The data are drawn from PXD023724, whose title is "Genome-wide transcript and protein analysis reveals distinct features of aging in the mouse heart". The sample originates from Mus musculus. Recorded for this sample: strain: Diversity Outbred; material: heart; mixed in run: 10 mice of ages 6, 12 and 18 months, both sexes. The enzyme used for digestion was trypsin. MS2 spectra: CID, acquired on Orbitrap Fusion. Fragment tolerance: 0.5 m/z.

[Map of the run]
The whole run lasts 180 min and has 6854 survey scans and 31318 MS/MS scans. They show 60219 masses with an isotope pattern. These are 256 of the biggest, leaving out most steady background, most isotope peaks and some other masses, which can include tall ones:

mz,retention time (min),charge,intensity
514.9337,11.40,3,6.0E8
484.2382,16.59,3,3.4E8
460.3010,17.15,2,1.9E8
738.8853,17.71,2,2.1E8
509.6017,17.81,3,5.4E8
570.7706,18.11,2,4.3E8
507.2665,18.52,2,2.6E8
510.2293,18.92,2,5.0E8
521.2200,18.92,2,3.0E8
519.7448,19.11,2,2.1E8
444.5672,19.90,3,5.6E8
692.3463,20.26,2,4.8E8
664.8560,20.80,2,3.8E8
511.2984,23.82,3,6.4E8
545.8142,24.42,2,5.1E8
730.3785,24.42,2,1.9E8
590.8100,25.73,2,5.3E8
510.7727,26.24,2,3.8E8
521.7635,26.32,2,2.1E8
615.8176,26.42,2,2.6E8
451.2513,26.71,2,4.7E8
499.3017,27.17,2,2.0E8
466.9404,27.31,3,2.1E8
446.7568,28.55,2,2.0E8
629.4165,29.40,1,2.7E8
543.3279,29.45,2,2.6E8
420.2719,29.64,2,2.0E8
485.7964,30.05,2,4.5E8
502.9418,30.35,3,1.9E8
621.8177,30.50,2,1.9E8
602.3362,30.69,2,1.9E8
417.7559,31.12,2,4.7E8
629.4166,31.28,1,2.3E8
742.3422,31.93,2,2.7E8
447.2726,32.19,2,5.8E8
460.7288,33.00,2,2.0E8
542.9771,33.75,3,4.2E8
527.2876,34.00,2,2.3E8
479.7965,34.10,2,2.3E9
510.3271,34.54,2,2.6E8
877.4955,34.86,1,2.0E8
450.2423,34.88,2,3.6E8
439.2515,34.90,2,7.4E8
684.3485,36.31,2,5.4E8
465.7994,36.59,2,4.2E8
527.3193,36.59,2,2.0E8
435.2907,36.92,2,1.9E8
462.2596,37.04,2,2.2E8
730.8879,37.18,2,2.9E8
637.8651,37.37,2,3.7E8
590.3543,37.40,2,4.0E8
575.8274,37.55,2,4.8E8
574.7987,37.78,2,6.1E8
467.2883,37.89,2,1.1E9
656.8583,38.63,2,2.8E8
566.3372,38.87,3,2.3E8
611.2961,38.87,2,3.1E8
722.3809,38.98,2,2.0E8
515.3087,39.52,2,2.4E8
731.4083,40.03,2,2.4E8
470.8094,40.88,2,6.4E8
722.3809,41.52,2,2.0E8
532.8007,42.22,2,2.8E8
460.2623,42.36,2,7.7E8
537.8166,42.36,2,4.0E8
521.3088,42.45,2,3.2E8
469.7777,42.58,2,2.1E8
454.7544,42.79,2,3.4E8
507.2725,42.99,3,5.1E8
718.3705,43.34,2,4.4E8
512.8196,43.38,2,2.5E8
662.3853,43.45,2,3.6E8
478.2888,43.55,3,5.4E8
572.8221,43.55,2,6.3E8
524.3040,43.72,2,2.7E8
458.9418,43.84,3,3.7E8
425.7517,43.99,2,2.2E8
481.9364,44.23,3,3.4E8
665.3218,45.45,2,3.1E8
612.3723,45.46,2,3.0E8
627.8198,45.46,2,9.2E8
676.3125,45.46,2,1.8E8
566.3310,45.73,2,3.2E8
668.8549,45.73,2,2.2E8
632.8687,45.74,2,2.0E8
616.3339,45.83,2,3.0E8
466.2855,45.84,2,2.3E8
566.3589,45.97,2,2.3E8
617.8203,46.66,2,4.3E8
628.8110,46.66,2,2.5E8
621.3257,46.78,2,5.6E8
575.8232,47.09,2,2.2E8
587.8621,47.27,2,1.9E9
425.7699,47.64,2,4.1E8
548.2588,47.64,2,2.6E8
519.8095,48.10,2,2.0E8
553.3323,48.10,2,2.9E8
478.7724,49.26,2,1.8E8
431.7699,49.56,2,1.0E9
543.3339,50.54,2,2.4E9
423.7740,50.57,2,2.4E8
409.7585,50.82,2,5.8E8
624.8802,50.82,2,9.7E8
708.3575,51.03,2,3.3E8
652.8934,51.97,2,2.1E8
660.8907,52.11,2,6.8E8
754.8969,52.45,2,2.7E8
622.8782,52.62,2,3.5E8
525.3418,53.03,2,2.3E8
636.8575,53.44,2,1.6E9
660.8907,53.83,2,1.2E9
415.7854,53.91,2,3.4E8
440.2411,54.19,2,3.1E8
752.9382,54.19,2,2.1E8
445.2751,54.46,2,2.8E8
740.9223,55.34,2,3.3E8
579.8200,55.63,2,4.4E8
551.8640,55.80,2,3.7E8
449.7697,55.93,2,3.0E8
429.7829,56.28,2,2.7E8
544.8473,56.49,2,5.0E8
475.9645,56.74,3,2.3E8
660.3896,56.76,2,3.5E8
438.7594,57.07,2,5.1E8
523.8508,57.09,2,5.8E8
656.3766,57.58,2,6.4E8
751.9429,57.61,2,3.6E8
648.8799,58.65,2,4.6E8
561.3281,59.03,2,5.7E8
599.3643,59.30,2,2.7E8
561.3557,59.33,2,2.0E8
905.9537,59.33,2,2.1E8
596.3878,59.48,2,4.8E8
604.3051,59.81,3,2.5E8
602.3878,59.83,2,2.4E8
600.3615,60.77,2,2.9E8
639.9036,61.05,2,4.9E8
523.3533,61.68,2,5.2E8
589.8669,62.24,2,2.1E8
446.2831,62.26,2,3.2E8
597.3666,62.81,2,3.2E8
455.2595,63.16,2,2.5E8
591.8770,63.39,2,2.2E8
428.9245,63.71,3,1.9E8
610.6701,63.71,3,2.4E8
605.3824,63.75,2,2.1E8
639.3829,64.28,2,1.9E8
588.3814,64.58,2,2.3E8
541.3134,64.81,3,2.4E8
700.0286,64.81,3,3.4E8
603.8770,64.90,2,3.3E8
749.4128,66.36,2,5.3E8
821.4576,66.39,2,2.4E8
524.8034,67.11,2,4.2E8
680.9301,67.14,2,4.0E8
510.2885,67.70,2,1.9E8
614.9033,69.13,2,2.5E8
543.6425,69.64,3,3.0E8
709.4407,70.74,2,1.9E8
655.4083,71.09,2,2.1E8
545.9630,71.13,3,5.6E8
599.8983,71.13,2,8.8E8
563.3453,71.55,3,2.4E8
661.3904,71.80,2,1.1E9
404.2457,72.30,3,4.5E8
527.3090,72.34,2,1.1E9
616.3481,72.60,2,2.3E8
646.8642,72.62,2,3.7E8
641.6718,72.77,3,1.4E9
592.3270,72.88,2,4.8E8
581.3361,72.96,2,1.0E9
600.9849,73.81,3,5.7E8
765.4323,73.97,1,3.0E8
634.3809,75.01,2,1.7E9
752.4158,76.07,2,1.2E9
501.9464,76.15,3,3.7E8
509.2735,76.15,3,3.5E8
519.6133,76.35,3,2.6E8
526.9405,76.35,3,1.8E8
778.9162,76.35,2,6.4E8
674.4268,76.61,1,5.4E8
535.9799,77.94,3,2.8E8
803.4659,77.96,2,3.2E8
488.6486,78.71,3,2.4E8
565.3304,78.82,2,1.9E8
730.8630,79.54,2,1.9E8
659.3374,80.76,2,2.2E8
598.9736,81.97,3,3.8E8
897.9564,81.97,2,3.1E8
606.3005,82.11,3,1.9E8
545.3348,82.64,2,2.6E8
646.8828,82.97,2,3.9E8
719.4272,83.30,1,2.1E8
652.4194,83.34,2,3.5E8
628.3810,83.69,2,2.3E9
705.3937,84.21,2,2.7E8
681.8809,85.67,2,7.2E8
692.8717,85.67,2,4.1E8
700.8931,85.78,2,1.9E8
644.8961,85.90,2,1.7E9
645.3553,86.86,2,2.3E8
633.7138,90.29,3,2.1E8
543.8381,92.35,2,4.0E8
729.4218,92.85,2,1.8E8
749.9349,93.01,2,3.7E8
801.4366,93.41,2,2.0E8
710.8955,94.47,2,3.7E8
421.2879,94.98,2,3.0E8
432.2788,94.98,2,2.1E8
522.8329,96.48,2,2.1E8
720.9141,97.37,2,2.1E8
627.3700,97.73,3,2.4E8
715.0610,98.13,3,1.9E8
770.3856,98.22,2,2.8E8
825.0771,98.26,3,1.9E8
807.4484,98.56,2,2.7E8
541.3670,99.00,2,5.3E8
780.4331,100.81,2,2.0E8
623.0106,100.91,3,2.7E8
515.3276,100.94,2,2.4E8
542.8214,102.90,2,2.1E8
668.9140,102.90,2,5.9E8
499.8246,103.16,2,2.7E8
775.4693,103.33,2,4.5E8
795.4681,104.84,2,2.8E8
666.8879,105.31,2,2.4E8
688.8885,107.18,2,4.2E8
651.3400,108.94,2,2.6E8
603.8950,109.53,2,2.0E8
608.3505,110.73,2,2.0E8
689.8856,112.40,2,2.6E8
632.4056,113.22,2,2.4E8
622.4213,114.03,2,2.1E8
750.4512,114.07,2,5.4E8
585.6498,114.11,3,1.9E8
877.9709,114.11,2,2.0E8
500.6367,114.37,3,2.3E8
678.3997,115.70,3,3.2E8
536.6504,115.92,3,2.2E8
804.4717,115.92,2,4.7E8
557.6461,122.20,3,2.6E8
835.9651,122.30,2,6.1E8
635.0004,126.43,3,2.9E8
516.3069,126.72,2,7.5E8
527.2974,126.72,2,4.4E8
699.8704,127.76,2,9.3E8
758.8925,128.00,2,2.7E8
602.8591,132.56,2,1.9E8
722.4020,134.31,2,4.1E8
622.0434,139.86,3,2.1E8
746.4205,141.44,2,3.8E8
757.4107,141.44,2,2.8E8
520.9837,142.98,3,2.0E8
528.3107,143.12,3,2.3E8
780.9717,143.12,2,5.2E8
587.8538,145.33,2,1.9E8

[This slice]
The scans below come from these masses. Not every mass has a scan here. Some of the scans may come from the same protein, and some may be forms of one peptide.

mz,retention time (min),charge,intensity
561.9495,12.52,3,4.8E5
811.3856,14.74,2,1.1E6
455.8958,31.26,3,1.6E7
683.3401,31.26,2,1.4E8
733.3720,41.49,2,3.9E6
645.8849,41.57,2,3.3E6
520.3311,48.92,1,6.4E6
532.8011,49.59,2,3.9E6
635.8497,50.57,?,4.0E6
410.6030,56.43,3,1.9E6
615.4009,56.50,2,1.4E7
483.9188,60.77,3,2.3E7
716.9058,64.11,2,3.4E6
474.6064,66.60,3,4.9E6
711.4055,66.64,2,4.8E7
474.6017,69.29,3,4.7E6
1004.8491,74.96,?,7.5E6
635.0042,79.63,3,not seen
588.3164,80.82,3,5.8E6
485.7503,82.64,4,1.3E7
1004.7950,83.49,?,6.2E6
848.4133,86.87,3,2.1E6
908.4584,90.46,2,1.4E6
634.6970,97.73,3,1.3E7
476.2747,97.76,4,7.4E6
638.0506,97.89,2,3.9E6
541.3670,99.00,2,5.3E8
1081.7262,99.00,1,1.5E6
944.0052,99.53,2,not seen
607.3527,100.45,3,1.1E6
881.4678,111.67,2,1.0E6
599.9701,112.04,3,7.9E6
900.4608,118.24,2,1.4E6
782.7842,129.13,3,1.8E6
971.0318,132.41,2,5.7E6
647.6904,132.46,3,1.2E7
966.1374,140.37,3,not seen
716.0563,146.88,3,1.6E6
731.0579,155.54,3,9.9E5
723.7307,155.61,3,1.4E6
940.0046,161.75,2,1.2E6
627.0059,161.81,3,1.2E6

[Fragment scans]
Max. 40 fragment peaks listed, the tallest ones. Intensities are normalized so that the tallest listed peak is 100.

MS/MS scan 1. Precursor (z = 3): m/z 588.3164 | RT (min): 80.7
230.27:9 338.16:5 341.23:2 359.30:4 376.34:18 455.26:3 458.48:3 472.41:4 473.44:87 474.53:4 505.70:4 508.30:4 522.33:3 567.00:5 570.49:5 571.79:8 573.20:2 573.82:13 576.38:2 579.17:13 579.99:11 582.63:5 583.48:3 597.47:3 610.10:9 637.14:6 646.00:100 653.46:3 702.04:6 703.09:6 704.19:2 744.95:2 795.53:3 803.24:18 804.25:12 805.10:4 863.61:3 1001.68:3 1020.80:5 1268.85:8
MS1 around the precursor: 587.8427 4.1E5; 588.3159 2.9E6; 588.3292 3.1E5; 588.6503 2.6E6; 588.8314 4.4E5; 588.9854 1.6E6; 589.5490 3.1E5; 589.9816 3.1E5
Peptide: [TMT6plex]-EYLLQYNDPK[TMT6plex], carrying a sodium ion in place of a proton (+21.982 Da) at an undetermined site
Estimated confidence: 90%
Source protein: NADH dehydrogenase [ubiquinone] 1 beta subcomplex subunit 4 (Ndufb4, Q9CQC7)
Peak assignments: 376.34 y1, 473.44 y2, 474.53 y2 iso1, 508.30 y6++, 522.33 b2, 582.63 prec-H2O+++, 610.10 y3, 646.00 b8++, 703.09 y9++

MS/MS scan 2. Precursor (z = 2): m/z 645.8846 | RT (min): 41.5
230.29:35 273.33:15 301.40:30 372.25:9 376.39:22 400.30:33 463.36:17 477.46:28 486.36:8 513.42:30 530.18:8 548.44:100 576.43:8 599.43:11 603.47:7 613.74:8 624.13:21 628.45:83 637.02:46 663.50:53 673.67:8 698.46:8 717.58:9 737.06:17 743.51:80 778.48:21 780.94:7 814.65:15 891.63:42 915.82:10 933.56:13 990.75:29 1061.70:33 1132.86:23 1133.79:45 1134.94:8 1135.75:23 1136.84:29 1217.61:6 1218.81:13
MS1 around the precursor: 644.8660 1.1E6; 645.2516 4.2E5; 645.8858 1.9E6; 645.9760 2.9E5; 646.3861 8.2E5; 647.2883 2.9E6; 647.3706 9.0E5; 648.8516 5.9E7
Peptide: [TMT6plex]-AVIDDATK[TMT6plex]
Estimated confidence: 99%
Source protein: Dihydrolipoyllysine-residue succinyltransferase component of 2-oxoglutarate dehydrogenase complex, mitochondrial (Dlst, Q9D2G2)
Peak assignments: 273.33 a1, 301.40 b1, 372.25 a2, 376.39 y1, 400.30 b2, 477.46 y2, 513.42 b3, 548.44 y3, 628.45 b4, 637.02 prec-H2O++, 663.50 y4, 743.51 b5, 778.48 y5, 814.65 b6, 891.63 y6, 990.75 y7

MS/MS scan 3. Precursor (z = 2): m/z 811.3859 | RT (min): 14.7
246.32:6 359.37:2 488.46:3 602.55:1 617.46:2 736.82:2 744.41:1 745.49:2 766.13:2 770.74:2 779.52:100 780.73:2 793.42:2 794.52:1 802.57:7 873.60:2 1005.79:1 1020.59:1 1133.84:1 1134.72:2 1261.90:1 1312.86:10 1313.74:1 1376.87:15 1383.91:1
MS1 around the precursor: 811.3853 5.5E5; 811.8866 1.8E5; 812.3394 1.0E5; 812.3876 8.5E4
Peptide: [TMT6plex]-EEEQQM[Oxidation]LQDAR
Estimated confidence: 99%
Source protein: Protein phosphatase 1 regulatory subunit 12B (Ppp1r12b, Q8BG95)
Peak assignments: 246.32 y2, 359.37 b1, 488.46 b2, 617.46 b3, 745.49 b4, 802.57 prec-H2O++, 873.60 b5, 1020.59 b6, 1376.87 b9

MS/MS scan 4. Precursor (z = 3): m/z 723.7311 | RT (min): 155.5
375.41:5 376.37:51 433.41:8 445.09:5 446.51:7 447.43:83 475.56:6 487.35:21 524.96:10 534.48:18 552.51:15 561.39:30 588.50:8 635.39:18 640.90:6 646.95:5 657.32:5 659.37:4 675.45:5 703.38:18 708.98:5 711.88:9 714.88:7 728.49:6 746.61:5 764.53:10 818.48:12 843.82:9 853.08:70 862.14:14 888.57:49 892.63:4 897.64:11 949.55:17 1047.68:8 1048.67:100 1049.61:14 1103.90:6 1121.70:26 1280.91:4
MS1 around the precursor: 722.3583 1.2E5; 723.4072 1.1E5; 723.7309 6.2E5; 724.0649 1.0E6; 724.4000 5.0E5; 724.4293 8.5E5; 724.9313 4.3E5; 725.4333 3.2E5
Peptide: [TMT6plex]-EFADSLGVPFLETSAK[TMT6plex]
Estimated confidence: 99%
Source protein: Ras-related protein Rab-1B (Rab1b, Q9D1G1)
Peak assignments: 376.37 y1, 447.43 y2, 524.96 b8++, 534.48 y3, 552.51 y8-H2O++, 561.39 y8++, 635.39 y4, 646.95 b10++, 675.45 b4-NH3, 703.38 b11++, 746.61 y5-H2O, 764.53 y5, 818.48 b13++, 853.08 b14-H2O++, 862.14 b14++, 888.57 b15-H2O++, 892.63 b6, 949.55 b7, 1048.67 b8, 1049.61 b8 iso1, 1121.70 y8

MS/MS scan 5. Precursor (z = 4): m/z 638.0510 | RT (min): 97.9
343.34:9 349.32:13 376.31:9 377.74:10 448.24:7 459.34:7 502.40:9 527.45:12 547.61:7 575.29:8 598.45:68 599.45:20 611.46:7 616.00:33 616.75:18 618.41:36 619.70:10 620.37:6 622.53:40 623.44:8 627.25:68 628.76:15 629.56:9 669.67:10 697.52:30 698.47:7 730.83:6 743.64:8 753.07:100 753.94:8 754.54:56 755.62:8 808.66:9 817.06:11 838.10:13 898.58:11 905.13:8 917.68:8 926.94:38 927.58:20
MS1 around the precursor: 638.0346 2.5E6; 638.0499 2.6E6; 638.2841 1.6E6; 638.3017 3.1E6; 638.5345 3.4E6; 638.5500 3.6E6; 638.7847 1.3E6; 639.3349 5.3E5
Peptide: [TMT6plex]-IPSAVGYQPTLATDMGTM[Oxidation]QER with a calcium ion in place of two protons (+37.947 Da) (unlocalised)
Estimated confidence: 25%
Next best: [TMT6plex]-IPSAVGYQPTLATDM[Oxidation]GTMQER + a calcium ion in place of two protons (+37.947 Da) (site open) - 10%
Source protein: ATP synthase F(1) complex catalytic subunit beta, mitochondrial (Atp5f1b, P56480), if the peptide is right
Peak assignments, taking the likeliest candidate: 343.34 b1, 459.34 b7++, 527.45 b3, 598.45 b4, 599.45 b4 iso1, 622.53 b10++, 697.52 b5, 698.47 b5 iso1, 753.07 y13++, 754.54 b6, 755.62 b6 iso1, 817.06 y14++, 898.58 y15++, 917.68 b7, 926.94 y16++

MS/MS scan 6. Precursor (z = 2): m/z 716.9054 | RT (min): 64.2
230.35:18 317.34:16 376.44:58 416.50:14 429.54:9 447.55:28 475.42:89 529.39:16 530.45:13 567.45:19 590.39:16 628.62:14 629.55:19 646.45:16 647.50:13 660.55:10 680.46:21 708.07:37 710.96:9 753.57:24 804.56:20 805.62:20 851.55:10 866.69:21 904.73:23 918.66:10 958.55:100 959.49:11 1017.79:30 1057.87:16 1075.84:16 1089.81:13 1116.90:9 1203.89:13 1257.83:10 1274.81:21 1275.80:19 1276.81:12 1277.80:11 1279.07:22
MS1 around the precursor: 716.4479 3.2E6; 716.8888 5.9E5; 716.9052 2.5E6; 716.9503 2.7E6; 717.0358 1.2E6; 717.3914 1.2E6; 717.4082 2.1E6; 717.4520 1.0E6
Peptide: [TMT6plex]-SSYIYDVK[TMT6plex]
Estimated confidence: 99%
Source protein: Trans-2,3-enoyl-CoA reductase-like (Tecrl, Q8BFZ1)
Peak assignments: 317.34 b1, 376.44 y1, 475.42 y2, 567.45 b3, 590.39 y3, 680.46 b4, 708.07 prec-H2O++, 753.57 y4, 866.69 y5, 958.55 b6, 959.49 b6 iso1

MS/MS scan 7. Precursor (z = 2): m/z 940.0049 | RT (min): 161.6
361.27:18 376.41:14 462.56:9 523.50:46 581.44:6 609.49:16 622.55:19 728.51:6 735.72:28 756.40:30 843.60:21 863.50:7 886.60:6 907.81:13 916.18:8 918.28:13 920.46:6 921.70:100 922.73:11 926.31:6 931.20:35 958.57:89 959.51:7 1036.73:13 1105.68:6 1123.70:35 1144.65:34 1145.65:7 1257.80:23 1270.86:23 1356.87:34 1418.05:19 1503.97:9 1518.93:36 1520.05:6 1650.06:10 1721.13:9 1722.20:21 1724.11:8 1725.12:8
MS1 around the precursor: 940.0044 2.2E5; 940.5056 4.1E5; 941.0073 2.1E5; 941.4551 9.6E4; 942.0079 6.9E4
Peptide: [TMT6plex]-MTFFSDGELVFK[TMT6plex]
Estimated confidence: 99%
Source protein: Sarcalumenin (Srl, Q7TQ48)
Peak assignments: 361.27 b1, 376.41 y1, 462.56 b2, 523.50 y2, 581.44 a3, 609.49 b3, 622.55 y3, 728.51 a4, 735.72 y4, 756.40 b4, 843.60 b5, 921.70 y6, 922.73 y6 iso1, 931.20 prec-H2O++, 958.57 b6, 959.51 b6 iso1, 1036.73 y7, 1105.68 y8-H2O, 1123.70 y8, 1144.65 b8, 1145.65 b8 iso1, 1257.80 b9, 1270.86 y9, 1356.87 b10, 1418.05 y10, 1503.97 b11, 1518.93 y11, 1520.05 y11 iso1

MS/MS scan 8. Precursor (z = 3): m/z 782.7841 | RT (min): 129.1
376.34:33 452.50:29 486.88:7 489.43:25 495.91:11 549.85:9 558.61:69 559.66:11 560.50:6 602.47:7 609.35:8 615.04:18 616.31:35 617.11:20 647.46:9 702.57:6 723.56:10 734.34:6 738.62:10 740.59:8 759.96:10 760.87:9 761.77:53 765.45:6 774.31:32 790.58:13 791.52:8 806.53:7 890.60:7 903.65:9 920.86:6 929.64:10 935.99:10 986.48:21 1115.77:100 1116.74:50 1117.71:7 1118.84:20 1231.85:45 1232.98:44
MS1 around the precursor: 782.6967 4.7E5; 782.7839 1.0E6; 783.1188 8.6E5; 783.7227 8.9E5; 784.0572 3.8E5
Peptide: [TMT6plex]-ATFLQISQIPQENSAIK[TMT6plex]
Estimated confidence: 99%
Source protein: 1-acyl-sn-glycerol-3-phosphate acyltransferase beta (Agpat2, Q8K3K7)
Peak assignments: 376.34 y1, 452.50 b6++, 489.43 y2, 495.91 b7++, 558.61 y8++, 615.04 y9++, 616.31 b9++, 647.46 y4, 761.77 y5, 790.58 b5, 791.52 b5 iso1, 890.60 y6, 903.65 b6, 929.64 b15++, 986.48 b16++, 1115.77 y8, 1116.74 y8 iso1, 1118.84 b8, 1231.85 b9, 1232.98 b9 iso1

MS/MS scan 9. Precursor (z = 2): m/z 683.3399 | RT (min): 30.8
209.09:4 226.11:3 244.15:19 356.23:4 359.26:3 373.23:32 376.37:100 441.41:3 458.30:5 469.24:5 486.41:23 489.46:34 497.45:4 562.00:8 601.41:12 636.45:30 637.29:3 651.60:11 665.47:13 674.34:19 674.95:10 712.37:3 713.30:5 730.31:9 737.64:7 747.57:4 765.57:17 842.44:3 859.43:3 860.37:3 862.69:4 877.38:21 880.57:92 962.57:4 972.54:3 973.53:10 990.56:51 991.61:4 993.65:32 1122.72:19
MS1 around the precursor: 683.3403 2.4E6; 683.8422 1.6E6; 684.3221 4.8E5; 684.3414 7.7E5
Peptide: NEEIDEM[Oxidation]IK[TMT6plex]
Estimated confidence: 99%
Source protein: Myosin regulatory light chain 2, ventricular/cardiac muscle isoform (Myl2, P51667)
Peak assignments: 226.11 b2-H2O, 244.15 b2, 356.23 b3-NH3, 359.26 y1-NH3, 373.23 b3, 376.37 y1, 458.30 a4, 469.24 b4-NH3, 486.41 b4, 489.46 y2, 497.45 y6++, 562.00 y7++, 601.41 b5, 636.45 y3, 637.29 y3 iso1, 674.34 prec-H2O++, 712.37 b6-H2O, 713.30 b6-NH3, 730.31 b6, 747.57 y4-H2O, 765.57 y4, 859.43 b7-H2O, 860.37 b7-NH3, 862.69 y5-H2O, 877.38 b7, 880.57 y5, 962.57 a8, 972.54 b8-H2O, 973.53 b8-NH3, 990.56 b8, 991.61 b8 iso1, 993.65 y6, 1122.72 y7

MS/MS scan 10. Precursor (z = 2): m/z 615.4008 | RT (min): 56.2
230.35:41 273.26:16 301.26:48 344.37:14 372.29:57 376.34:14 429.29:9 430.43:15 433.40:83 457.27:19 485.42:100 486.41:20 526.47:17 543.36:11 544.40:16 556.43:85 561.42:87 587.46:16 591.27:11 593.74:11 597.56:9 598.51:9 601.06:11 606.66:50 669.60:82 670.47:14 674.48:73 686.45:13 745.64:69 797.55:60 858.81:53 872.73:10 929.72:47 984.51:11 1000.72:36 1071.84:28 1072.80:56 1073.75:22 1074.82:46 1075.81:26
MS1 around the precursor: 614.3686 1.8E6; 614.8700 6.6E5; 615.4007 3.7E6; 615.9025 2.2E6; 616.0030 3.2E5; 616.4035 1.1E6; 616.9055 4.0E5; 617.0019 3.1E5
Peptide: [TMT6plex]-AALAIQGK[TMT6plex]
Estimated confidence: 99%
Source protein: Purkinje cell protein 4-like protein 1 (Pcp4l1, Q6W8Q3)
Peak assignments: 273.26 a1, 301.26 b1, 344.37 a2, 372.29 b2, 376.34 y1, 433.40 y2, 457.27 a3, 485.42 b3, 486.41 b3 iso1, 543.36 y3-H2O, 544.40 y3-NH3, 556.43 b4, 561.42 y3, 606.66 prec-H2O++, 669.60 b5, 670.47 b5 iso1, 674.48 y4, 745.64 y5, 797.55 b6, 858.81 y6, 929.72 y7

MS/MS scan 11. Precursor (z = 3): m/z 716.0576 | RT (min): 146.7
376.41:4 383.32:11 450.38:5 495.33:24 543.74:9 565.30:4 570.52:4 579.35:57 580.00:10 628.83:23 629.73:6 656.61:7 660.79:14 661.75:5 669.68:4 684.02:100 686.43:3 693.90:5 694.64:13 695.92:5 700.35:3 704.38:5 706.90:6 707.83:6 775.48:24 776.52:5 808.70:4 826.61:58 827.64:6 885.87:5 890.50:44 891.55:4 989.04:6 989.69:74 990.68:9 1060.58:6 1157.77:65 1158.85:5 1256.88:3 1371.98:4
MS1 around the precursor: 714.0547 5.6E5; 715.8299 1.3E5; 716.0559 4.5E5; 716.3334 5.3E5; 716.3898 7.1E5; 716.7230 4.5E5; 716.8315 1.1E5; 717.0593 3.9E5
Peptide: [TMT6plex]-IAELGIYPAVDPLDSTSR
Estimated confidence: 99%
Source protein: ATP synthase F(1) complex catalytic subunit beta, mitochondrial (Atp5f1b, P56480)
Peak assignments: 450.38 y4, 495.33 y9++, 565.30 y5, 579.35 y11++ or b9++, 628.83 b10++, 656.61 b4, 660.79 y12++, 686.43 b11++, 775.48 y7, 776.52 y7 iso1, 826.61 b6, 827.64 b6 iso1, 890.50 y8, 891.55 y8 iso1, 989.69 b7, 990.68 b7 iso1, 1060.58 y10, 1157.77 b9, 1158.85 b9 iso1, 1256.88 b10, 1371.98 b11

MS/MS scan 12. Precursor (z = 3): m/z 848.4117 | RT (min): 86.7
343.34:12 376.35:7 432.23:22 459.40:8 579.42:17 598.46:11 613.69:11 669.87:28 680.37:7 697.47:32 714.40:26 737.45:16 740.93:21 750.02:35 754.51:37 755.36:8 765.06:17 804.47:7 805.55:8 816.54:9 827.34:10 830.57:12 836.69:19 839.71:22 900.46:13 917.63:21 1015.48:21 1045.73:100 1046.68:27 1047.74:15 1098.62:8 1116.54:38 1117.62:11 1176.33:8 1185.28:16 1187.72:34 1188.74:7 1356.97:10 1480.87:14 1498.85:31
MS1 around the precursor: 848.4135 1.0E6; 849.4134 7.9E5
Peptide: [TMT6plex]-IPSAVGYQPTLATDM[Dioxidation]GTM[Oxidation]QER
Estimated confidence: 90%
Source protein: ATP synthase F(1) complex catalytic subunit beta, mitochondrial (Atp5f1b, P56480)
Peak assignments: 343.34 b1, 432.23 y3, 459.40 b7++, 579.42 y4, 598.46 b4, 613.69 b10-H2O++, 680.37 y5, 697.47 b5, 714.40 b12++, 737.45 y6, 740.93 y13-H2O++, 750.02 y13++, 754.51 b6, 755.36 b6 iso1, 765.06 b13++, 900.46 y7, 917.63 b7, 1015.48 y8, 1045.73 b8, 1046.68 b8 iso1, 1116.54 y9, 1117.62 y9 iso1, 1176.33 b20-H2O++, 1185.28 b20++, 1187.72 y10, 1188.74 y10 iso1, 1356.97 b11, 1498.85 y13

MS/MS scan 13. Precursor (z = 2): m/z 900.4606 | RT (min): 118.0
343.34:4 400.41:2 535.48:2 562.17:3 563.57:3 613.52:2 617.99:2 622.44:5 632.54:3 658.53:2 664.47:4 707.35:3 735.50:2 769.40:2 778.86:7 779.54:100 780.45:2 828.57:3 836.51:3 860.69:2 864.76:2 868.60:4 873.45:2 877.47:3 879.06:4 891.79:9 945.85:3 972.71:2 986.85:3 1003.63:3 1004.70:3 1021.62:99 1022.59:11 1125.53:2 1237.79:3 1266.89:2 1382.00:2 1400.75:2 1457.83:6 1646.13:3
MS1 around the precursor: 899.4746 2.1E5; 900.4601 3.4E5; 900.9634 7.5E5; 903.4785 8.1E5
Peptide: [TMT6plex]-LGYTDPQFTELMR
Estimated confidence: 99%
Source protein: Citrate synthase, mitochondrial (Cs, Q9CZU6)
Peak assignments: 343.34 b1, 400.41 b2, 535.48 a3, 563.57 b3, 632.54 y5-NH3, 664.47 b4, 779.54 b5, 780.45 b5 iso1, 891.79 prec-H2O++, 1003.63 y8-H2O, 1021.62 y8, 1022.59 y8 iso1, 1237.79 y10, 1382.00 b10, 1400.75 y11, 1457.83 y12

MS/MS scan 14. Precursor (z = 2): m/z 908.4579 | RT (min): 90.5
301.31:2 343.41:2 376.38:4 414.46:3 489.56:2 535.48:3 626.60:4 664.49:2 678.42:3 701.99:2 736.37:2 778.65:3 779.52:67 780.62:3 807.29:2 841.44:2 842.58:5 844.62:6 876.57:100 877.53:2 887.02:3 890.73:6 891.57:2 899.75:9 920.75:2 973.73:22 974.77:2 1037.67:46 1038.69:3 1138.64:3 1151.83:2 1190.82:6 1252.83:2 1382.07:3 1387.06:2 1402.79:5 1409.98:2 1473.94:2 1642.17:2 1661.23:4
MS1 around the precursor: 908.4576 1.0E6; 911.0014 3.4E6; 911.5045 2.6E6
Against scan 13, the neutral mass is about 15.99 Da heavier. The peaks in common include that scan's b1, b4 and b5. Shifted by that mass: that scan's y8 to 1037.67, y12 to 1473.94.
Peptide: [TMT6plex]-LGYTDPQFTELM[Oxidation]R
Estimated confidence: 98%
Source protein: Citrate synthase, mitochondrial (Cs, Q9CZU6)
Peak assignments: 343.41 b1, 535.48 a3, 664.49 b4, 779.52 b5, 780.62 b5 iso1, 876.57 b6, 877.53 b6 iso1, 899.75 prec-H2O++, 1037.67 y8, 1038.69 y8 iso1, 1151.83 b8, 1252.83 b9, 1473.94 y12

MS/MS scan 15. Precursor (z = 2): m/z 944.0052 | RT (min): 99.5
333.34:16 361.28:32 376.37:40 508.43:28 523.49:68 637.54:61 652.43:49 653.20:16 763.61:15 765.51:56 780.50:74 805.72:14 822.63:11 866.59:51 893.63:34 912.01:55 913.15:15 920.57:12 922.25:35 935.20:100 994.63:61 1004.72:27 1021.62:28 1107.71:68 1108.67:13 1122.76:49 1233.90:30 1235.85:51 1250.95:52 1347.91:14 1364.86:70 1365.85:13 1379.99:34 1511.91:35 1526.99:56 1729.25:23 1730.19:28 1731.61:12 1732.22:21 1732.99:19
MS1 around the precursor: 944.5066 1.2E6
Peptide: [TMT6plex]-MFEQTQIQEFK[TMT6plex]
Estimated confidence: 99%
Source protein: Myosin regulatory light chain 2, ventricular/cardiac muscle isoform (Myl2, P51667)
Peak assignments: 333.34 a1, 361.28 b1, 376.37 y1, 508.43 b2, 523.49 y2, 637.54 b3, 652.43 y3, 763.61 y4-NH3, 765.51 b4, 780.50 y4, 866.59 b5, 893.63 y5, 935.20 prec-H2O++, 994.63 b6, 1004.72 y6-NH3, 1021.62 y6, 1107.71 b7, 1108.67 b7 iso1, 1122.76 y7, 1235.85 b8, 1250.95 y8, 1347.91 b9-NH3, 1364.86 b9, 1365.85 b9 iso1, 1379.99 y9, 1511.91 b10, 1526.99 y10

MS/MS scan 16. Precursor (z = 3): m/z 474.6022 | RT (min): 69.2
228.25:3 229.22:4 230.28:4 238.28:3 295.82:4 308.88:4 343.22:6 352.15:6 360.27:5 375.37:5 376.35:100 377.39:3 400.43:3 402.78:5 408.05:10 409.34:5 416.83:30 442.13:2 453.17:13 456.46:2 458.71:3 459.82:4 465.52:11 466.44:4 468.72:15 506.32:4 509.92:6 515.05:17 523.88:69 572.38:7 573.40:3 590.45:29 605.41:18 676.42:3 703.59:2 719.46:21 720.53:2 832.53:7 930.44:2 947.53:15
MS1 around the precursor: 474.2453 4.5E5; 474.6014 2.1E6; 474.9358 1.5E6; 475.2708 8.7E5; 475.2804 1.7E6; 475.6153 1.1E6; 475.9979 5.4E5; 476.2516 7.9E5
Peptide: DRFSVNLDVK[TMT6plex]
Estimated confidence: 99%
Source protein: Alpha-crystallin B chain (Cryab, P23927)
Peak assignments: 238.28 y2++, 295.82 y3++, 360.27 b6++, 376.35 y1, 377.39 y1 iso1, 408.05 b7-H2O++, 409.34 y5++, 416.83 b7++, 465.52 b8-H2O++, 468.72 prec-H2O+++, 506.32 b4, 515.05 b9-H2O++, 523.88 b9++, 572.38 y3-H2O, 590.45 y3, 605.41 b5, 703.59 y4, 719.46 b6, 720.53 b6 iso1, 832.53 b7, 947.53 b8

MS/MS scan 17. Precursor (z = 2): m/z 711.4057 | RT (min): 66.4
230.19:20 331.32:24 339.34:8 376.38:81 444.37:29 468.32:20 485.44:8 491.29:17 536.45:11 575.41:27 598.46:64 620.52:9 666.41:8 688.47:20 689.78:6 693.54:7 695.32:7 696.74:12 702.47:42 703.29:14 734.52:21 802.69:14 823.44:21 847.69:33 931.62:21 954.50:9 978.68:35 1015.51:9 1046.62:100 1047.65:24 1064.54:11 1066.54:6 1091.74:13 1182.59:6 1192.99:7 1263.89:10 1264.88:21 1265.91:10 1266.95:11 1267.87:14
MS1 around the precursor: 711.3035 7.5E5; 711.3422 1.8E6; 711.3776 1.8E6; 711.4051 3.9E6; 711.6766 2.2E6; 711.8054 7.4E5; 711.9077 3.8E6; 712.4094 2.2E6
Peptide: [TMT6plex]-TLMLNEDK[TMT6plex]
Estimated confidence: 99%
Source protein: Sarcalumenin (Srl, Q7TQ48)
Peak assignments: 331.32 b1, 376.38 y1, 444.37 b2, 491.29 y2, 575.41 b3, 620.52 y3, 688.47 b4, 702.47 prec-H2O++, 734.52 y4, 802.69 b5, 847.69 y5, 931.62 b6, 978.68 y6, 1046.62 b7, 1047.65 b7 iso1, 1091.74 y7

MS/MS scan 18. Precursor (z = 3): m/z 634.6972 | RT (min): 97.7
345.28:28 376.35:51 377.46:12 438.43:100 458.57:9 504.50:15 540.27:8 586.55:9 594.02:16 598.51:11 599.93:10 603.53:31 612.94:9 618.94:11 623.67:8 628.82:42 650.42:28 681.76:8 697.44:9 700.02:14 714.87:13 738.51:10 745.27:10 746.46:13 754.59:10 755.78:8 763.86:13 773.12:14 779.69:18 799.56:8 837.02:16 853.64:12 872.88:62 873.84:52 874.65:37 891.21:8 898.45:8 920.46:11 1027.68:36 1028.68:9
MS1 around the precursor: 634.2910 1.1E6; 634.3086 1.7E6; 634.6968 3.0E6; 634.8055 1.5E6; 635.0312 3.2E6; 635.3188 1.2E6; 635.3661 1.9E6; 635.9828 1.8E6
Peptide: [TMT6plex]-DLQVNVEHLVQK[TMT6plex] and a sodium ion in place of a proton (+21.982 Da), position not fixed by the fragments
Estimated confidence: 90%
Source protein: ATP-dependent 6-phosphofructokinase, muscle type (Pfkm, P47857)
Peak assignments: 345.28 b1, 376.35 y1, 377.46 y1 iso1, 504.50 y2, 586.55 b3 or y3-NH3, 594.02 b8++, 603.53 y3, 628.82 prec-H2O+++, 700.02 b10++, 763.86 b11++, 779.69 y11++, 799.56 b5, 853.64 y5, 898.45 b6

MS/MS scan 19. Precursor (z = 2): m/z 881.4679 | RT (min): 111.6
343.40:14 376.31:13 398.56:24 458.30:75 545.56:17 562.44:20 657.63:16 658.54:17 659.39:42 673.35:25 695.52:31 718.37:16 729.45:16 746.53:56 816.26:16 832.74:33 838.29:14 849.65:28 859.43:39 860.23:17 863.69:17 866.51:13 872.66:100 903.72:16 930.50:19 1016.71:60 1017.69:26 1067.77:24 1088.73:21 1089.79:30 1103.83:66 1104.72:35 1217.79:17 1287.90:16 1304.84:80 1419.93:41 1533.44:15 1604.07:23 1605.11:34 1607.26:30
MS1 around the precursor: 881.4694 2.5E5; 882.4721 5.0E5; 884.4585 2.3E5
Peptide: [TMT6plex]-LDSLSSAISPSWNR
Estimated confidence: 99%
Source protein: Unconventional myosin-XVIIIa (Myo18a, A0A4Y5WWJ7)
Peak assignments: 343.40 b1, 458.30 b2, 545.56 b3, 562.44 y4, 658.54 b4, 659.39 y5, 729.45 y6-NH3, 746.53 y6, 832.74 b6, 859.43 y7, 860.23 y7 iso1, 872.66 prec-H2O++, 903.72 b7, 930.50 y8, 1016.71 b8, 1103.83 b9, 1104.72 y10, 1217.79 y11, 1287.90 b11, 1304.84 y12, 1419.93 y13

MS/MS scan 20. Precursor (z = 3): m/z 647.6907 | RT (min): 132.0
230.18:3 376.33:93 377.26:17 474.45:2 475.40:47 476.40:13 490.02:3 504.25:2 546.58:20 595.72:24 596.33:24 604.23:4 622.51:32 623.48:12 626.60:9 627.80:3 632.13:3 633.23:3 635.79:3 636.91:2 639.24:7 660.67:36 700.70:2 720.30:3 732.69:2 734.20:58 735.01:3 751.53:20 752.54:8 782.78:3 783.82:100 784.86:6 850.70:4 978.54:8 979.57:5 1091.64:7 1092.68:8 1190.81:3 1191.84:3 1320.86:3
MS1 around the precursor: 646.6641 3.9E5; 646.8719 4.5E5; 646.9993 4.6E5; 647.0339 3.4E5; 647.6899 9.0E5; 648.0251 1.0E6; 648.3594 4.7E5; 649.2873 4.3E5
Peptide: [TMT6plex]-PYTEEELVEFVK[TMT6plex]
Estimated confidence: 99%
Source protein: Calsequestrin-2 (Casq2, O09161)
Peak assignments: 376.33 y1, 377.26 y1 iso1, 475.40 y2, 476.40 y2 iso1, 490.02 b6++, 546.58 b7++, 595.72 b8++, 622.51 y3, 623.48 y3 iso1, 660.67 b9++, 720.30 b4, 734.20 b10++, 751.53 y4, 752.54 y4 iso1, 783.82 b11++, 850.70 y5, 978.54 b6, 979.57 b6 iso1, 1091.64 b7, 1092.68 y7, 1190.81 b8

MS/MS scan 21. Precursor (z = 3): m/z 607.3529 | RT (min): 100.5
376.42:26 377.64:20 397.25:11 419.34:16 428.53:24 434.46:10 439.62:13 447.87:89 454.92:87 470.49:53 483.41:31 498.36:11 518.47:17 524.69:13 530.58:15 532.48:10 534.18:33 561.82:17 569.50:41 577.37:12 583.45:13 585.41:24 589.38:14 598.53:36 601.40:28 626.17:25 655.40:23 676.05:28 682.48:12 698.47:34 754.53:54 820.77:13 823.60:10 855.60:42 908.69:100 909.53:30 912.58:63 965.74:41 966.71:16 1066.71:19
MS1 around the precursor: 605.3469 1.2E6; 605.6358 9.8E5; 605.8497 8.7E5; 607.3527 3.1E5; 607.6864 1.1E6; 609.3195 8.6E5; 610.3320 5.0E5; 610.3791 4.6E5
Peptide: [TMT6plex]-EAPQVTGPIEVPVVR
Estimated confidence: 99%
Source protein: Cysteine-rich protein 2 (Crip2, Q9DCT8)
Peak assignments: 428.53 b6++, 447.87 b7-H2O++, 454.92 y8++, 470.49 y4, 483.41 y9++, 534.18 y10++, 561.82 b9++, 569.50 y5, 583.45 y11++, 601.40 prec-H2O+++, 655.40 b4, 676.05 b11++, 698.47 y6, 754.53 b5, 823.60 b14++, 855.60 b6, 908.69 y8, 909.53 y8 iso1, 912.58 b7, 965.74 y9, 966.71 y9 iso1, 1066.71 y10

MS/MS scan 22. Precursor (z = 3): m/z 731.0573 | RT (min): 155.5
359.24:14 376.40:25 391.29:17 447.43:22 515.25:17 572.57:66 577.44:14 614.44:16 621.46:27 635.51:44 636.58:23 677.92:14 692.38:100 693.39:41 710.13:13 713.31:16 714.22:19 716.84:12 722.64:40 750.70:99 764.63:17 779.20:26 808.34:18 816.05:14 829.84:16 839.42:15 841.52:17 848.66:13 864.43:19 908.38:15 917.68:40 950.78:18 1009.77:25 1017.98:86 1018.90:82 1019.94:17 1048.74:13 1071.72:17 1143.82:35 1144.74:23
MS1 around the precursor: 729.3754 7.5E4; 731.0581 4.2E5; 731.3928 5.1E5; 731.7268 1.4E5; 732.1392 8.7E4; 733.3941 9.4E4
Compared with scan 4, the neutral mass is about 21.98 Da heavier. Shared peaks include that scan's b8, y1, y2 and y4. Shifted by that mass, divided by the ion's charge: that scan's b13++ to 829.84, y8 to 1143.82, y8++ to 572.57.
Peptide: [TMT6plex]-EFADSLGVPFLETSAK[TMT6plex] and a sodium ion in place of a proton (+21.982 Da), position not fixed by the fragments
Estimated confidence: 90%
Source protein: Ras-related protein Rab-1B (Rab1b, Q9D1G1)
Peak assignments: 359.24 b1, 376.40 y1, 447.43 y2, 572.57 y8++, 577.44 b3, 635.51 y4, 636.58 y4 iso1, 692.38 b4, 693.39 b4 iso1, 750.70 y12++, 779.20 b12++, 808.34 y13++, 829.84 b13++, 1048.74 b8, 1143.82 y8, 1144.74 y8 iso1

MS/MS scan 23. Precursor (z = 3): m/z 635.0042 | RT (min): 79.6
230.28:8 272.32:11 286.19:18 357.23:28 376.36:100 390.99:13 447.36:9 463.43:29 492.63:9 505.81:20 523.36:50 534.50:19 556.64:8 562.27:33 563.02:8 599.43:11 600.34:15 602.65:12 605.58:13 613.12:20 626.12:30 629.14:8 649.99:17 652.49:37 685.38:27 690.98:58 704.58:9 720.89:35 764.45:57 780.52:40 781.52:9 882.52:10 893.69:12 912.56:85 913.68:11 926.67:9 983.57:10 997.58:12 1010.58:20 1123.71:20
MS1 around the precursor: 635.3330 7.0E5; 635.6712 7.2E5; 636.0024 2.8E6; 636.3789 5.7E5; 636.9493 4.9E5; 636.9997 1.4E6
Against scan 15, this peptide measures about 15.99 Da heavier. Shared peaks include that scan's y1, y2, y3, y4 and y5. Moved by the same mass: that scan's b5 to 882.52, b6 to 1010.58, b7 to 1123.71.
Peptide: [TMT6plex]-M[Oxidation]FEQTQIQEFK[TMT6plex]
Estimated confidence: 99%
Source protein: Myosin regulatory light chain 2, ventricular/cardiac muscle isoform (Myl2, P51667)
Peak assignments: 376.36 y1, 390.99 y4++, 447.36 y5++, 505.81 b6++, 523.36 y2, 562.27 b7++ or y7++, 626.12 y8++, 629.14 prec-H2O+++, 652.49 y3, 780.52 y4, 882.52 b5, 893.69 y5, 1010.58 b6, 1123.71 b7

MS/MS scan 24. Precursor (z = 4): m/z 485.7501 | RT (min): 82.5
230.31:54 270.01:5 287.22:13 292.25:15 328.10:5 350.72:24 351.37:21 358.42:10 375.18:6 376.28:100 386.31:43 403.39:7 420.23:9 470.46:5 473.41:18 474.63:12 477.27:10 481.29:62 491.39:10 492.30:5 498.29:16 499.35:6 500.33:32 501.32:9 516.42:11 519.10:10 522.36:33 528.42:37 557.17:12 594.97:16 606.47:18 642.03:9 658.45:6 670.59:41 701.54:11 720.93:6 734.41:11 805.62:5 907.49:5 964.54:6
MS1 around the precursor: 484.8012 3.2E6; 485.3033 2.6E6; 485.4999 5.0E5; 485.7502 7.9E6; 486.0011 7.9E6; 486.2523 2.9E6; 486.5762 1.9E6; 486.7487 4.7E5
Peptide: unassigned

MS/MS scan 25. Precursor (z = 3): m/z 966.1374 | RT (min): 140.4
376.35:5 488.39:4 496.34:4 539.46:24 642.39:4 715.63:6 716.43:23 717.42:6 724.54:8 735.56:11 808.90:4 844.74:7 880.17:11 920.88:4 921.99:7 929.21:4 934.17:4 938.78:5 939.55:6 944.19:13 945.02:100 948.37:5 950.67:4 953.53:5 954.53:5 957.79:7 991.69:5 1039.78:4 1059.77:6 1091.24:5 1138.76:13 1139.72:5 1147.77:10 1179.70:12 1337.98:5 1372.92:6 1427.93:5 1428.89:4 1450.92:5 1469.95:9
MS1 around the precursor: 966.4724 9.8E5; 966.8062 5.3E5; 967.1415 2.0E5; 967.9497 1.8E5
Peptide: [TMT6plex]-EEIDQM[Oxidation]FAAFPPDVTGNLDYK[TMT6plex] with a sodium ion in place of a proton (+21.982 Da); the site is not settled
Estimated confidence: 90%
Source protein: Myosin regulatory light chain 2, ventricular/cardiac muscle isoform (Myl2, P51667)
Peak assignments: 376.35 y1, 488.39 b2, 539.46 y2, 716.43 b4, 717.42 b4 iso1, 735.56 y11++, 880.17 y14++ or b13++, 938.78 y6, 991.69 b6, 1039.78 y7, 1091.24 y17++, 1138.76 y8 or b7, 1179.70 b19++, 1372.92 y10, 1427.93 b10, 1428.89 b10 iso1, 1469.95 y11

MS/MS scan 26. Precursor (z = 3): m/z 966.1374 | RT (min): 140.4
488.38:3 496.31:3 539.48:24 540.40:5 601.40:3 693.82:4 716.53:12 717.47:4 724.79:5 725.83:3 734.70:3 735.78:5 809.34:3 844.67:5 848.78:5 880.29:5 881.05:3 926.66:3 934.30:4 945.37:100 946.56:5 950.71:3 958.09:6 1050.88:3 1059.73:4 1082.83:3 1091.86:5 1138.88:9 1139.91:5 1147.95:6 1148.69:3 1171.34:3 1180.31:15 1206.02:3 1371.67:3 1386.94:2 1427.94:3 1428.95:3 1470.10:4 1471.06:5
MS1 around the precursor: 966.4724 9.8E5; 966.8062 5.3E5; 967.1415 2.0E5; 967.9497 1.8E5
Peptide: [TMT6plex]-EEIDQM[Oxidation]FAAFPPDVTGNLDYK[TMT6plex] plus a sodium ion in place of a proton (+21.982 Da), site not determined
Estimated confidence: 40%
Source protein: Myosin regulatory light chain 2, ventricular/cardiac muscle isoform (Myl2, P51667), if the peptide is right
Peak assignments: 488.38 b2, 539.48 y2, 540.40 y2 iso1, 601.40 b3, 716.53 b4, 717.47 b4 iso1, 735.78 y11++, 809.34 y12++, 1138.88 y8, 1139.91 y8 iso1, 1148.69 y18++, 1427.94 b10, 1428.95 b10 iso1, 1470.10 y11, 1471.06 y11 iso1

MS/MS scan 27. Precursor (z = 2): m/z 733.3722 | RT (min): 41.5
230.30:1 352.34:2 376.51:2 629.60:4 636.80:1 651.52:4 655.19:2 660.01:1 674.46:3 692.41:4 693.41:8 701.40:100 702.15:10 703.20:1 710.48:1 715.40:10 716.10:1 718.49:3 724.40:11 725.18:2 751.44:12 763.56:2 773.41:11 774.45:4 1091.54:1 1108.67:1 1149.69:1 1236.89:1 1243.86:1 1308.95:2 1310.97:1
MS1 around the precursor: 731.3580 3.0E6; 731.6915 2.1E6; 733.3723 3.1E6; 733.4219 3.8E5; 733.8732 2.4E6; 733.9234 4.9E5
Peptide: [TMT6plex]-SMSTDGLM[Oxidation]K[TMT6plex] with a sodium ion in place of a proton (+21.982 Da) (unlocalised)
Estimated confidence: 40%
Source protein: Citrate synthase, mitochondrial (Cs, Q9CZU6), if the peptide is right
Peak assignments: 693.41 y4, 724.40 prec-H2O++, 773.41 b5, 774.45 b5 iso1

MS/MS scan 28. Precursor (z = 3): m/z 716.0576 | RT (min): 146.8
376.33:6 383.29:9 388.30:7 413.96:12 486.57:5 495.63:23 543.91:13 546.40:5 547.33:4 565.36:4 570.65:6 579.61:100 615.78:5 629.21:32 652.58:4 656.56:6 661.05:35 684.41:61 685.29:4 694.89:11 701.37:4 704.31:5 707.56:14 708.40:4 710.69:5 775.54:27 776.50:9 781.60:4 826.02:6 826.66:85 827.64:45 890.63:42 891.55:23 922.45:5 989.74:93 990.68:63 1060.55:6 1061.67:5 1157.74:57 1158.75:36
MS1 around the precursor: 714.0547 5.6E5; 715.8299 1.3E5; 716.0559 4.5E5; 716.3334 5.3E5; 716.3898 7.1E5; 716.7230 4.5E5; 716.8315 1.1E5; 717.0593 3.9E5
Same precursor as scan 11 and at about the same time. Recurring here: scan 11's b6, b7, b10++, y5, y7, y8, y10 and y12++.
Peptide: [TMT6plex]-IAELGIYPAVDPLDSTSR
Estimated confidence: 99%
Source protein: ATP synthase F(1) complex catalytic subunit beta, mitochondrial (Atp5f1b, P56480)
Peak assignments: 388.30 y7++, 413.96 b6++, 495.63 y9++ or b7++, 543.91 b8++, 565.36 y5, 579.61 y11++ or b9++, 629.21 b10++, 656.56 b4, 661.05 y12++, 775.54 y7, 776.50 y7 iso1, 826.66 b6, 827.64 b6 iso1, 890.63 y8, 891.55 y8 iso1, 989.74 b7, 990.68 b7 iso1, 1060.55 y10, 1061.67 y10 iso1, 1157.74 y11, 1158.75 y11 iso1

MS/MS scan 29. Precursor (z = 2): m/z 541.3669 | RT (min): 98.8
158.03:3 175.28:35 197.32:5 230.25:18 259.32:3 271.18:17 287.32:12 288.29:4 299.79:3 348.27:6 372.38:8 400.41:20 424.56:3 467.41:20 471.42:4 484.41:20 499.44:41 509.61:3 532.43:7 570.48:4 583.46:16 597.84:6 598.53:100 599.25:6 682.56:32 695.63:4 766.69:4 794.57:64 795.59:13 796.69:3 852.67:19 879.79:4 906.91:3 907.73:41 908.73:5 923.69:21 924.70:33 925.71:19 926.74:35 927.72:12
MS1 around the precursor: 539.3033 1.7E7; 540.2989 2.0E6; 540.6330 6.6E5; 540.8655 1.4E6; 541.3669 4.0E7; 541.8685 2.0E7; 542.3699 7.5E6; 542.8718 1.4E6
Peptide: [TMT6plex]-GLVVPVIR
Estimated confidence: 99%
Source protein: Dihydrolipoyllysine-residue succinyltransferase component of 2-oxoglutarate dehydrogenase complex, mitochondrial (Dlst, Q9D2G2)
Peak assignments: 175.28 y1, 259.32 a1, 271.18 y2-NH3, 287.32 b1, 288.29 y2, 372.38 a2, 400.41 b2, 467.41 y4-NH3, 471.42 a3, 484.41 y4, 499.44 b3, 532.43 prec-H2O++, 570.48 a4, 583.46 y5, 598.53 b4, 682.56 y6, 695.63 b5, 766.69 a6, 794.57 b6, 879.79 a7, 907.73 b7, 908.73 b7 iso1

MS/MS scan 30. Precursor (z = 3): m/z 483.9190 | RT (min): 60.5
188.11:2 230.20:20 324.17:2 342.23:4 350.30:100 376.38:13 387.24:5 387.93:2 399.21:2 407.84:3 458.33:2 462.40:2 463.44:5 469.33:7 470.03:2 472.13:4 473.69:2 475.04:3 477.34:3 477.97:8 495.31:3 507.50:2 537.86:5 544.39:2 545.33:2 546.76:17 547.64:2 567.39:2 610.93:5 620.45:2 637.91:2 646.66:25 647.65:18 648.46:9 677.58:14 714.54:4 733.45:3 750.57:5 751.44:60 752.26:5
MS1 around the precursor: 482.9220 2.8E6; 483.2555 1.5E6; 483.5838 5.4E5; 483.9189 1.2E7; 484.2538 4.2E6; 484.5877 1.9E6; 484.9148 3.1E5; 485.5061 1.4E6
Peptide: [TMT6plex]-SMSTDGLMK[TMT6plex] plus a sodium ion in place of a proton (+21.982 Da), site not determined
Estimated confidence: 40%
Source protein: Citrate synthase, mitochondrial (Cs, Q9CZU6), if the peptide is right
Peak assignments: 376.38 y1, 387.24 b5++, 407.84 y5++, 458.33 y6++, 537.86 b8++, 620.45 y3, 677.58 y4

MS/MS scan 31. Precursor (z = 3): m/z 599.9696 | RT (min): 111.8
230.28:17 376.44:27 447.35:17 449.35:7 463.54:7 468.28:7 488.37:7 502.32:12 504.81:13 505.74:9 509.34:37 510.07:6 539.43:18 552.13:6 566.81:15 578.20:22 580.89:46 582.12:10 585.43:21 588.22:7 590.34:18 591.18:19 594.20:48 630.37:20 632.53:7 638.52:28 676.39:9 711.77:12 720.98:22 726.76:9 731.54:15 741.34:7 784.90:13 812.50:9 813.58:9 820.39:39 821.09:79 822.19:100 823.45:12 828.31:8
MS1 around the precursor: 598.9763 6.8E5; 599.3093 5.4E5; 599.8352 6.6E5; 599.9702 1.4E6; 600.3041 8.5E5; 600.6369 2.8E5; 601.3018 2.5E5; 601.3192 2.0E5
Peptide: [TMT6plex]-SFMNNWEVYK[TMT6plex] with a sodium ion in place of a proton (+21.982 Da); the site is not settled
Estimated confidence: 40%
Source protein: ATP-dependent 6-phosphofructokinase, muscle type (Pfkm, P47857), if the peptide is right
Peak assignments: 376.44 y1, 488.37 y5++, 539.43 y2, 580.89 b7++, 594.20 prec-H2O+++, 630.37 b8++, 638.52 y3, 711.77 b9++, 741.34 y9++, 823.45 b5

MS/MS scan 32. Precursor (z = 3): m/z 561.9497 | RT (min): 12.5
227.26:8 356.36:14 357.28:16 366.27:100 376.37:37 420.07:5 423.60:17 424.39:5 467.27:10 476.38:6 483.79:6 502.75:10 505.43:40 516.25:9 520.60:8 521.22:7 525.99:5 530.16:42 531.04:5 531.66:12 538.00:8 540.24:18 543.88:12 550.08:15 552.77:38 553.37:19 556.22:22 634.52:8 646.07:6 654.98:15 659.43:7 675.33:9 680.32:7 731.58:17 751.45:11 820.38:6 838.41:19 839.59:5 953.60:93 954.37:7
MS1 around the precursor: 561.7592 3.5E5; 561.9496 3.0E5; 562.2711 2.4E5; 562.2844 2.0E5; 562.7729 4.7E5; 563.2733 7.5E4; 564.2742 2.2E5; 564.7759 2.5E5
Peptide: TPPAANQASDPEEK[TMT6plex]
Estimated confidence: 99%
Source protein: Purkinje cell protein 4-like protein 1 (Pcp4l1, Q6W8Q3)
Peak assignments: 366.27 y4++, 376.37 y1, 420.07 b9++, 467.27 y6++, 502.75 y7++, 505.43 y2, 525.99 b11++, 556.22 prec-H2O+++, 634.52 y3, 646.07 b13-H2O++, 654.98 b13++, 659.43 y10++, 680.32 b7, 731.58 y4, 751.45 b8, 820.38 b9-H2O, 838.41 b9, 839.59 b9 iso1, 953.60 b10

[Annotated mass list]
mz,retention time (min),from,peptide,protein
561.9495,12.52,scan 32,TPPAANQASDPEEK[TMT6plex],Pcp4l1
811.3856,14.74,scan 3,[TMT6plex]-EEEQQM[Oxidation]LQDAR,Ppp1r12b
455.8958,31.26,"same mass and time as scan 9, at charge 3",NEEIDEM[Oxidation]IK[TMT6plex],Myl2
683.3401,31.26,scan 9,NEEIDEM[Oxidation]IK[TMT6plex],Myl2
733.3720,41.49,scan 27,[TMT6plex]-SMSTDGLM[Oxidation]K[TMT6plex] with a sodium ion in place of a proton (+21.982 Da); the site is not settled (only a guess),"Cs, if the peptide is right"
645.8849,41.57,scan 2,[TMT6plex]-AVIDDATK[TMT6plex],Dlst
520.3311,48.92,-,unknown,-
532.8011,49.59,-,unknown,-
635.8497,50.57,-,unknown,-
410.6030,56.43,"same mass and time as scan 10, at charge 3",[TMT6plex]-AALAIQGK[TMT6plex],Pcp4l1
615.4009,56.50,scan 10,[TMT6plex]-AALAIQGK[TMT6plex],Pcp4l1
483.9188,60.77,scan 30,"[TMT6plex]-SMSTDGLMK[TMT6plex] plus a sodium ion in place of a proton (+21.982 Da), site not determined (only a guess)","Cs, if the peptide is right"
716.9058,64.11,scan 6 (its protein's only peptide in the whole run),[TMT6plex]-SSYIYDVK[TMT6plex],Tecrl (rests on one peptide)
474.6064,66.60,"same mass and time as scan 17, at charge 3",[TMT6plex]-TLMLNEDK[TMT6plex],Srl
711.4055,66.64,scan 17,[TMT6plex]-TLMLNEDK[TMT6plex],Srl
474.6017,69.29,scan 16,DRFSVNLDVK[TMT6plex],Cryab
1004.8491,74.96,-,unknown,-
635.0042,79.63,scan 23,[TMT6plex]-M[Oxidation]FEQTQIQEFK[TMT6plex],Myl2
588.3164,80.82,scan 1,[TMT6plex]-EYLLQYNDPK[TMT6plex] with a sodium ion in place of a proton (+21.982 Da) (unlocalised),Ndufb4
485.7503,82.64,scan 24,unknown,-
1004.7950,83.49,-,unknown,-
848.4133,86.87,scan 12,[TMT6plex]-IPSAVGYQPTLATDM[Dioxidation]GTM[Oxidation]QER,Atp5f1b
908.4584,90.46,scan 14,[TMT6plex]-LGYTDPQFTELM[Oxidation]R,Cs
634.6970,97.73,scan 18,"[TMT6plex]-DLQVNVEHLVQK[TMT6plex], carrying a sodium ion in place of a proton (+21.982 Da) at an undetermined site",Pfkm
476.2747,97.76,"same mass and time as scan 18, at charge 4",[TMT6plex]-DLQVNVEHLVQK[TMT6plex] with a sodium ion in place of a proton (+21.982 Da); the site is not settled,Pfkm
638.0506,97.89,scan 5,"[TMT6plex]-IPSAVGYQPTLATDMGTM[Oxidation]QER, carrying a calcium ion in place of two protons (+37.947 Da) at an undetermined site (only a guess)","Atp5f1b, if the peptide is right"
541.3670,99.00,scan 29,[TMT6plex]-GLVVPVIR,Dlst
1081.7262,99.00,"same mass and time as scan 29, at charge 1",[TMT6plex]-GLVVPVIR,Dlst
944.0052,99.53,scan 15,[TMT6plex]-MFEQTQIQEFK[TMT6plex],Myl2
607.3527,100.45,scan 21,[TMT6plex]-EAPQVTGPIEVPVVR,Crip2
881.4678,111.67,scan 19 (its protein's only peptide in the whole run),[TMT6plex]-LDSLSSAISPSWNR,Myo18a (rests on one peptide)
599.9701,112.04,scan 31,[TMT6plex]-SFMNNWEVYK[TMT6plex] with a sodium ion in place of a proton (+21.982 Da) (unlocalised) (only a guess),"Pfkm, if the peptide is right"
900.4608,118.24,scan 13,[TMT6plex]-LGYTDPQFTELMR,Cs
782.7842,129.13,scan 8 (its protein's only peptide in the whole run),[TMT6plex]-ATFLQISQIPQENSAIK[TMT6plex],Agpat2 (rests on one peptide)
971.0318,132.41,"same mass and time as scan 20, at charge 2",[TMT6plex]-PYTEEELVEFVK[TMT6plex],Casq2
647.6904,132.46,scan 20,[TMT6plex]-PYTEEELVEFVK[TMT6plex],Casq2
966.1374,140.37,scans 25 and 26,[TMT6plex]-EEIDQM[Oxidation]FAAFPPDVTGNLDYK[TMT6plex] with a sodium ion in place of a proton (+21.982 Da) (unlocalised),Myl2
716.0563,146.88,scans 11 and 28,[TMT6plex]-IAELGIYPAVDPLDSTSR,Atp5f1b
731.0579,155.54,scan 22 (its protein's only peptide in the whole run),[TMT6plex]-EFADSLGVPFLETSAK[TMT6plex] + a sodium ion in place of a proton (+21.982 Da) (site open),Rab1b (rests on one peptide)
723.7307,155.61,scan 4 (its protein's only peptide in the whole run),[TMT6plex]-EFADSLGVPFLETSAK[TMT6plex],Rab1b (rests on one peptide)
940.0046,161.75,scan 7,[TMT6plex]-MTFFSDGELVFK[TMT6plex],Srl
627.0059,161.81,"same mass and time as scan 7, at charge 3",[TMT6plex]-MTFFSDGELVFK[TMT6plex],Srl

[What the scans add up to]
- Scans 2 and 29: 2 peptides of Dihydrolipoyllysine-residue succinyltransferase component of 2-oxoglutarate dehydrogenase complex, mitochondrial (Dlst, Q9D2G2). These scans cover residues 301-308 and 327-334 of its 454 residues.
- Scans 7 and 17: 2 peptides of Sarcalumenin (Srl, Q7TQ48). These scans cover residues 40-47 and 357-368 of its 472 residues.
- Scans 9, 15, 23 and 25: 3 peptides of Myosin regulatory light chain 2, ventricular/cardiac muscle isoform (Myl2, P51667). These scans cover residues 20-30, 63-71 and 133-153 of its 166 residues. Scan 26 may belong here too.
- Scans 10 and 32: 2 peptides of Purkinje cell protein 4-like protein 1 (Pcp4l1, Q6W8Q3). These scans cover residues 8-21 and 48-55 of its 68 residues.
- Scans 11, 12 and 28: 2 peptides of ATP synthase F(1) complex catalytic subunit beta, mitochondrial (Atp5f1b, P56480). These scans cover residues 325-345 and 389-406 of its 529 residues. Scan 5 may belong here too.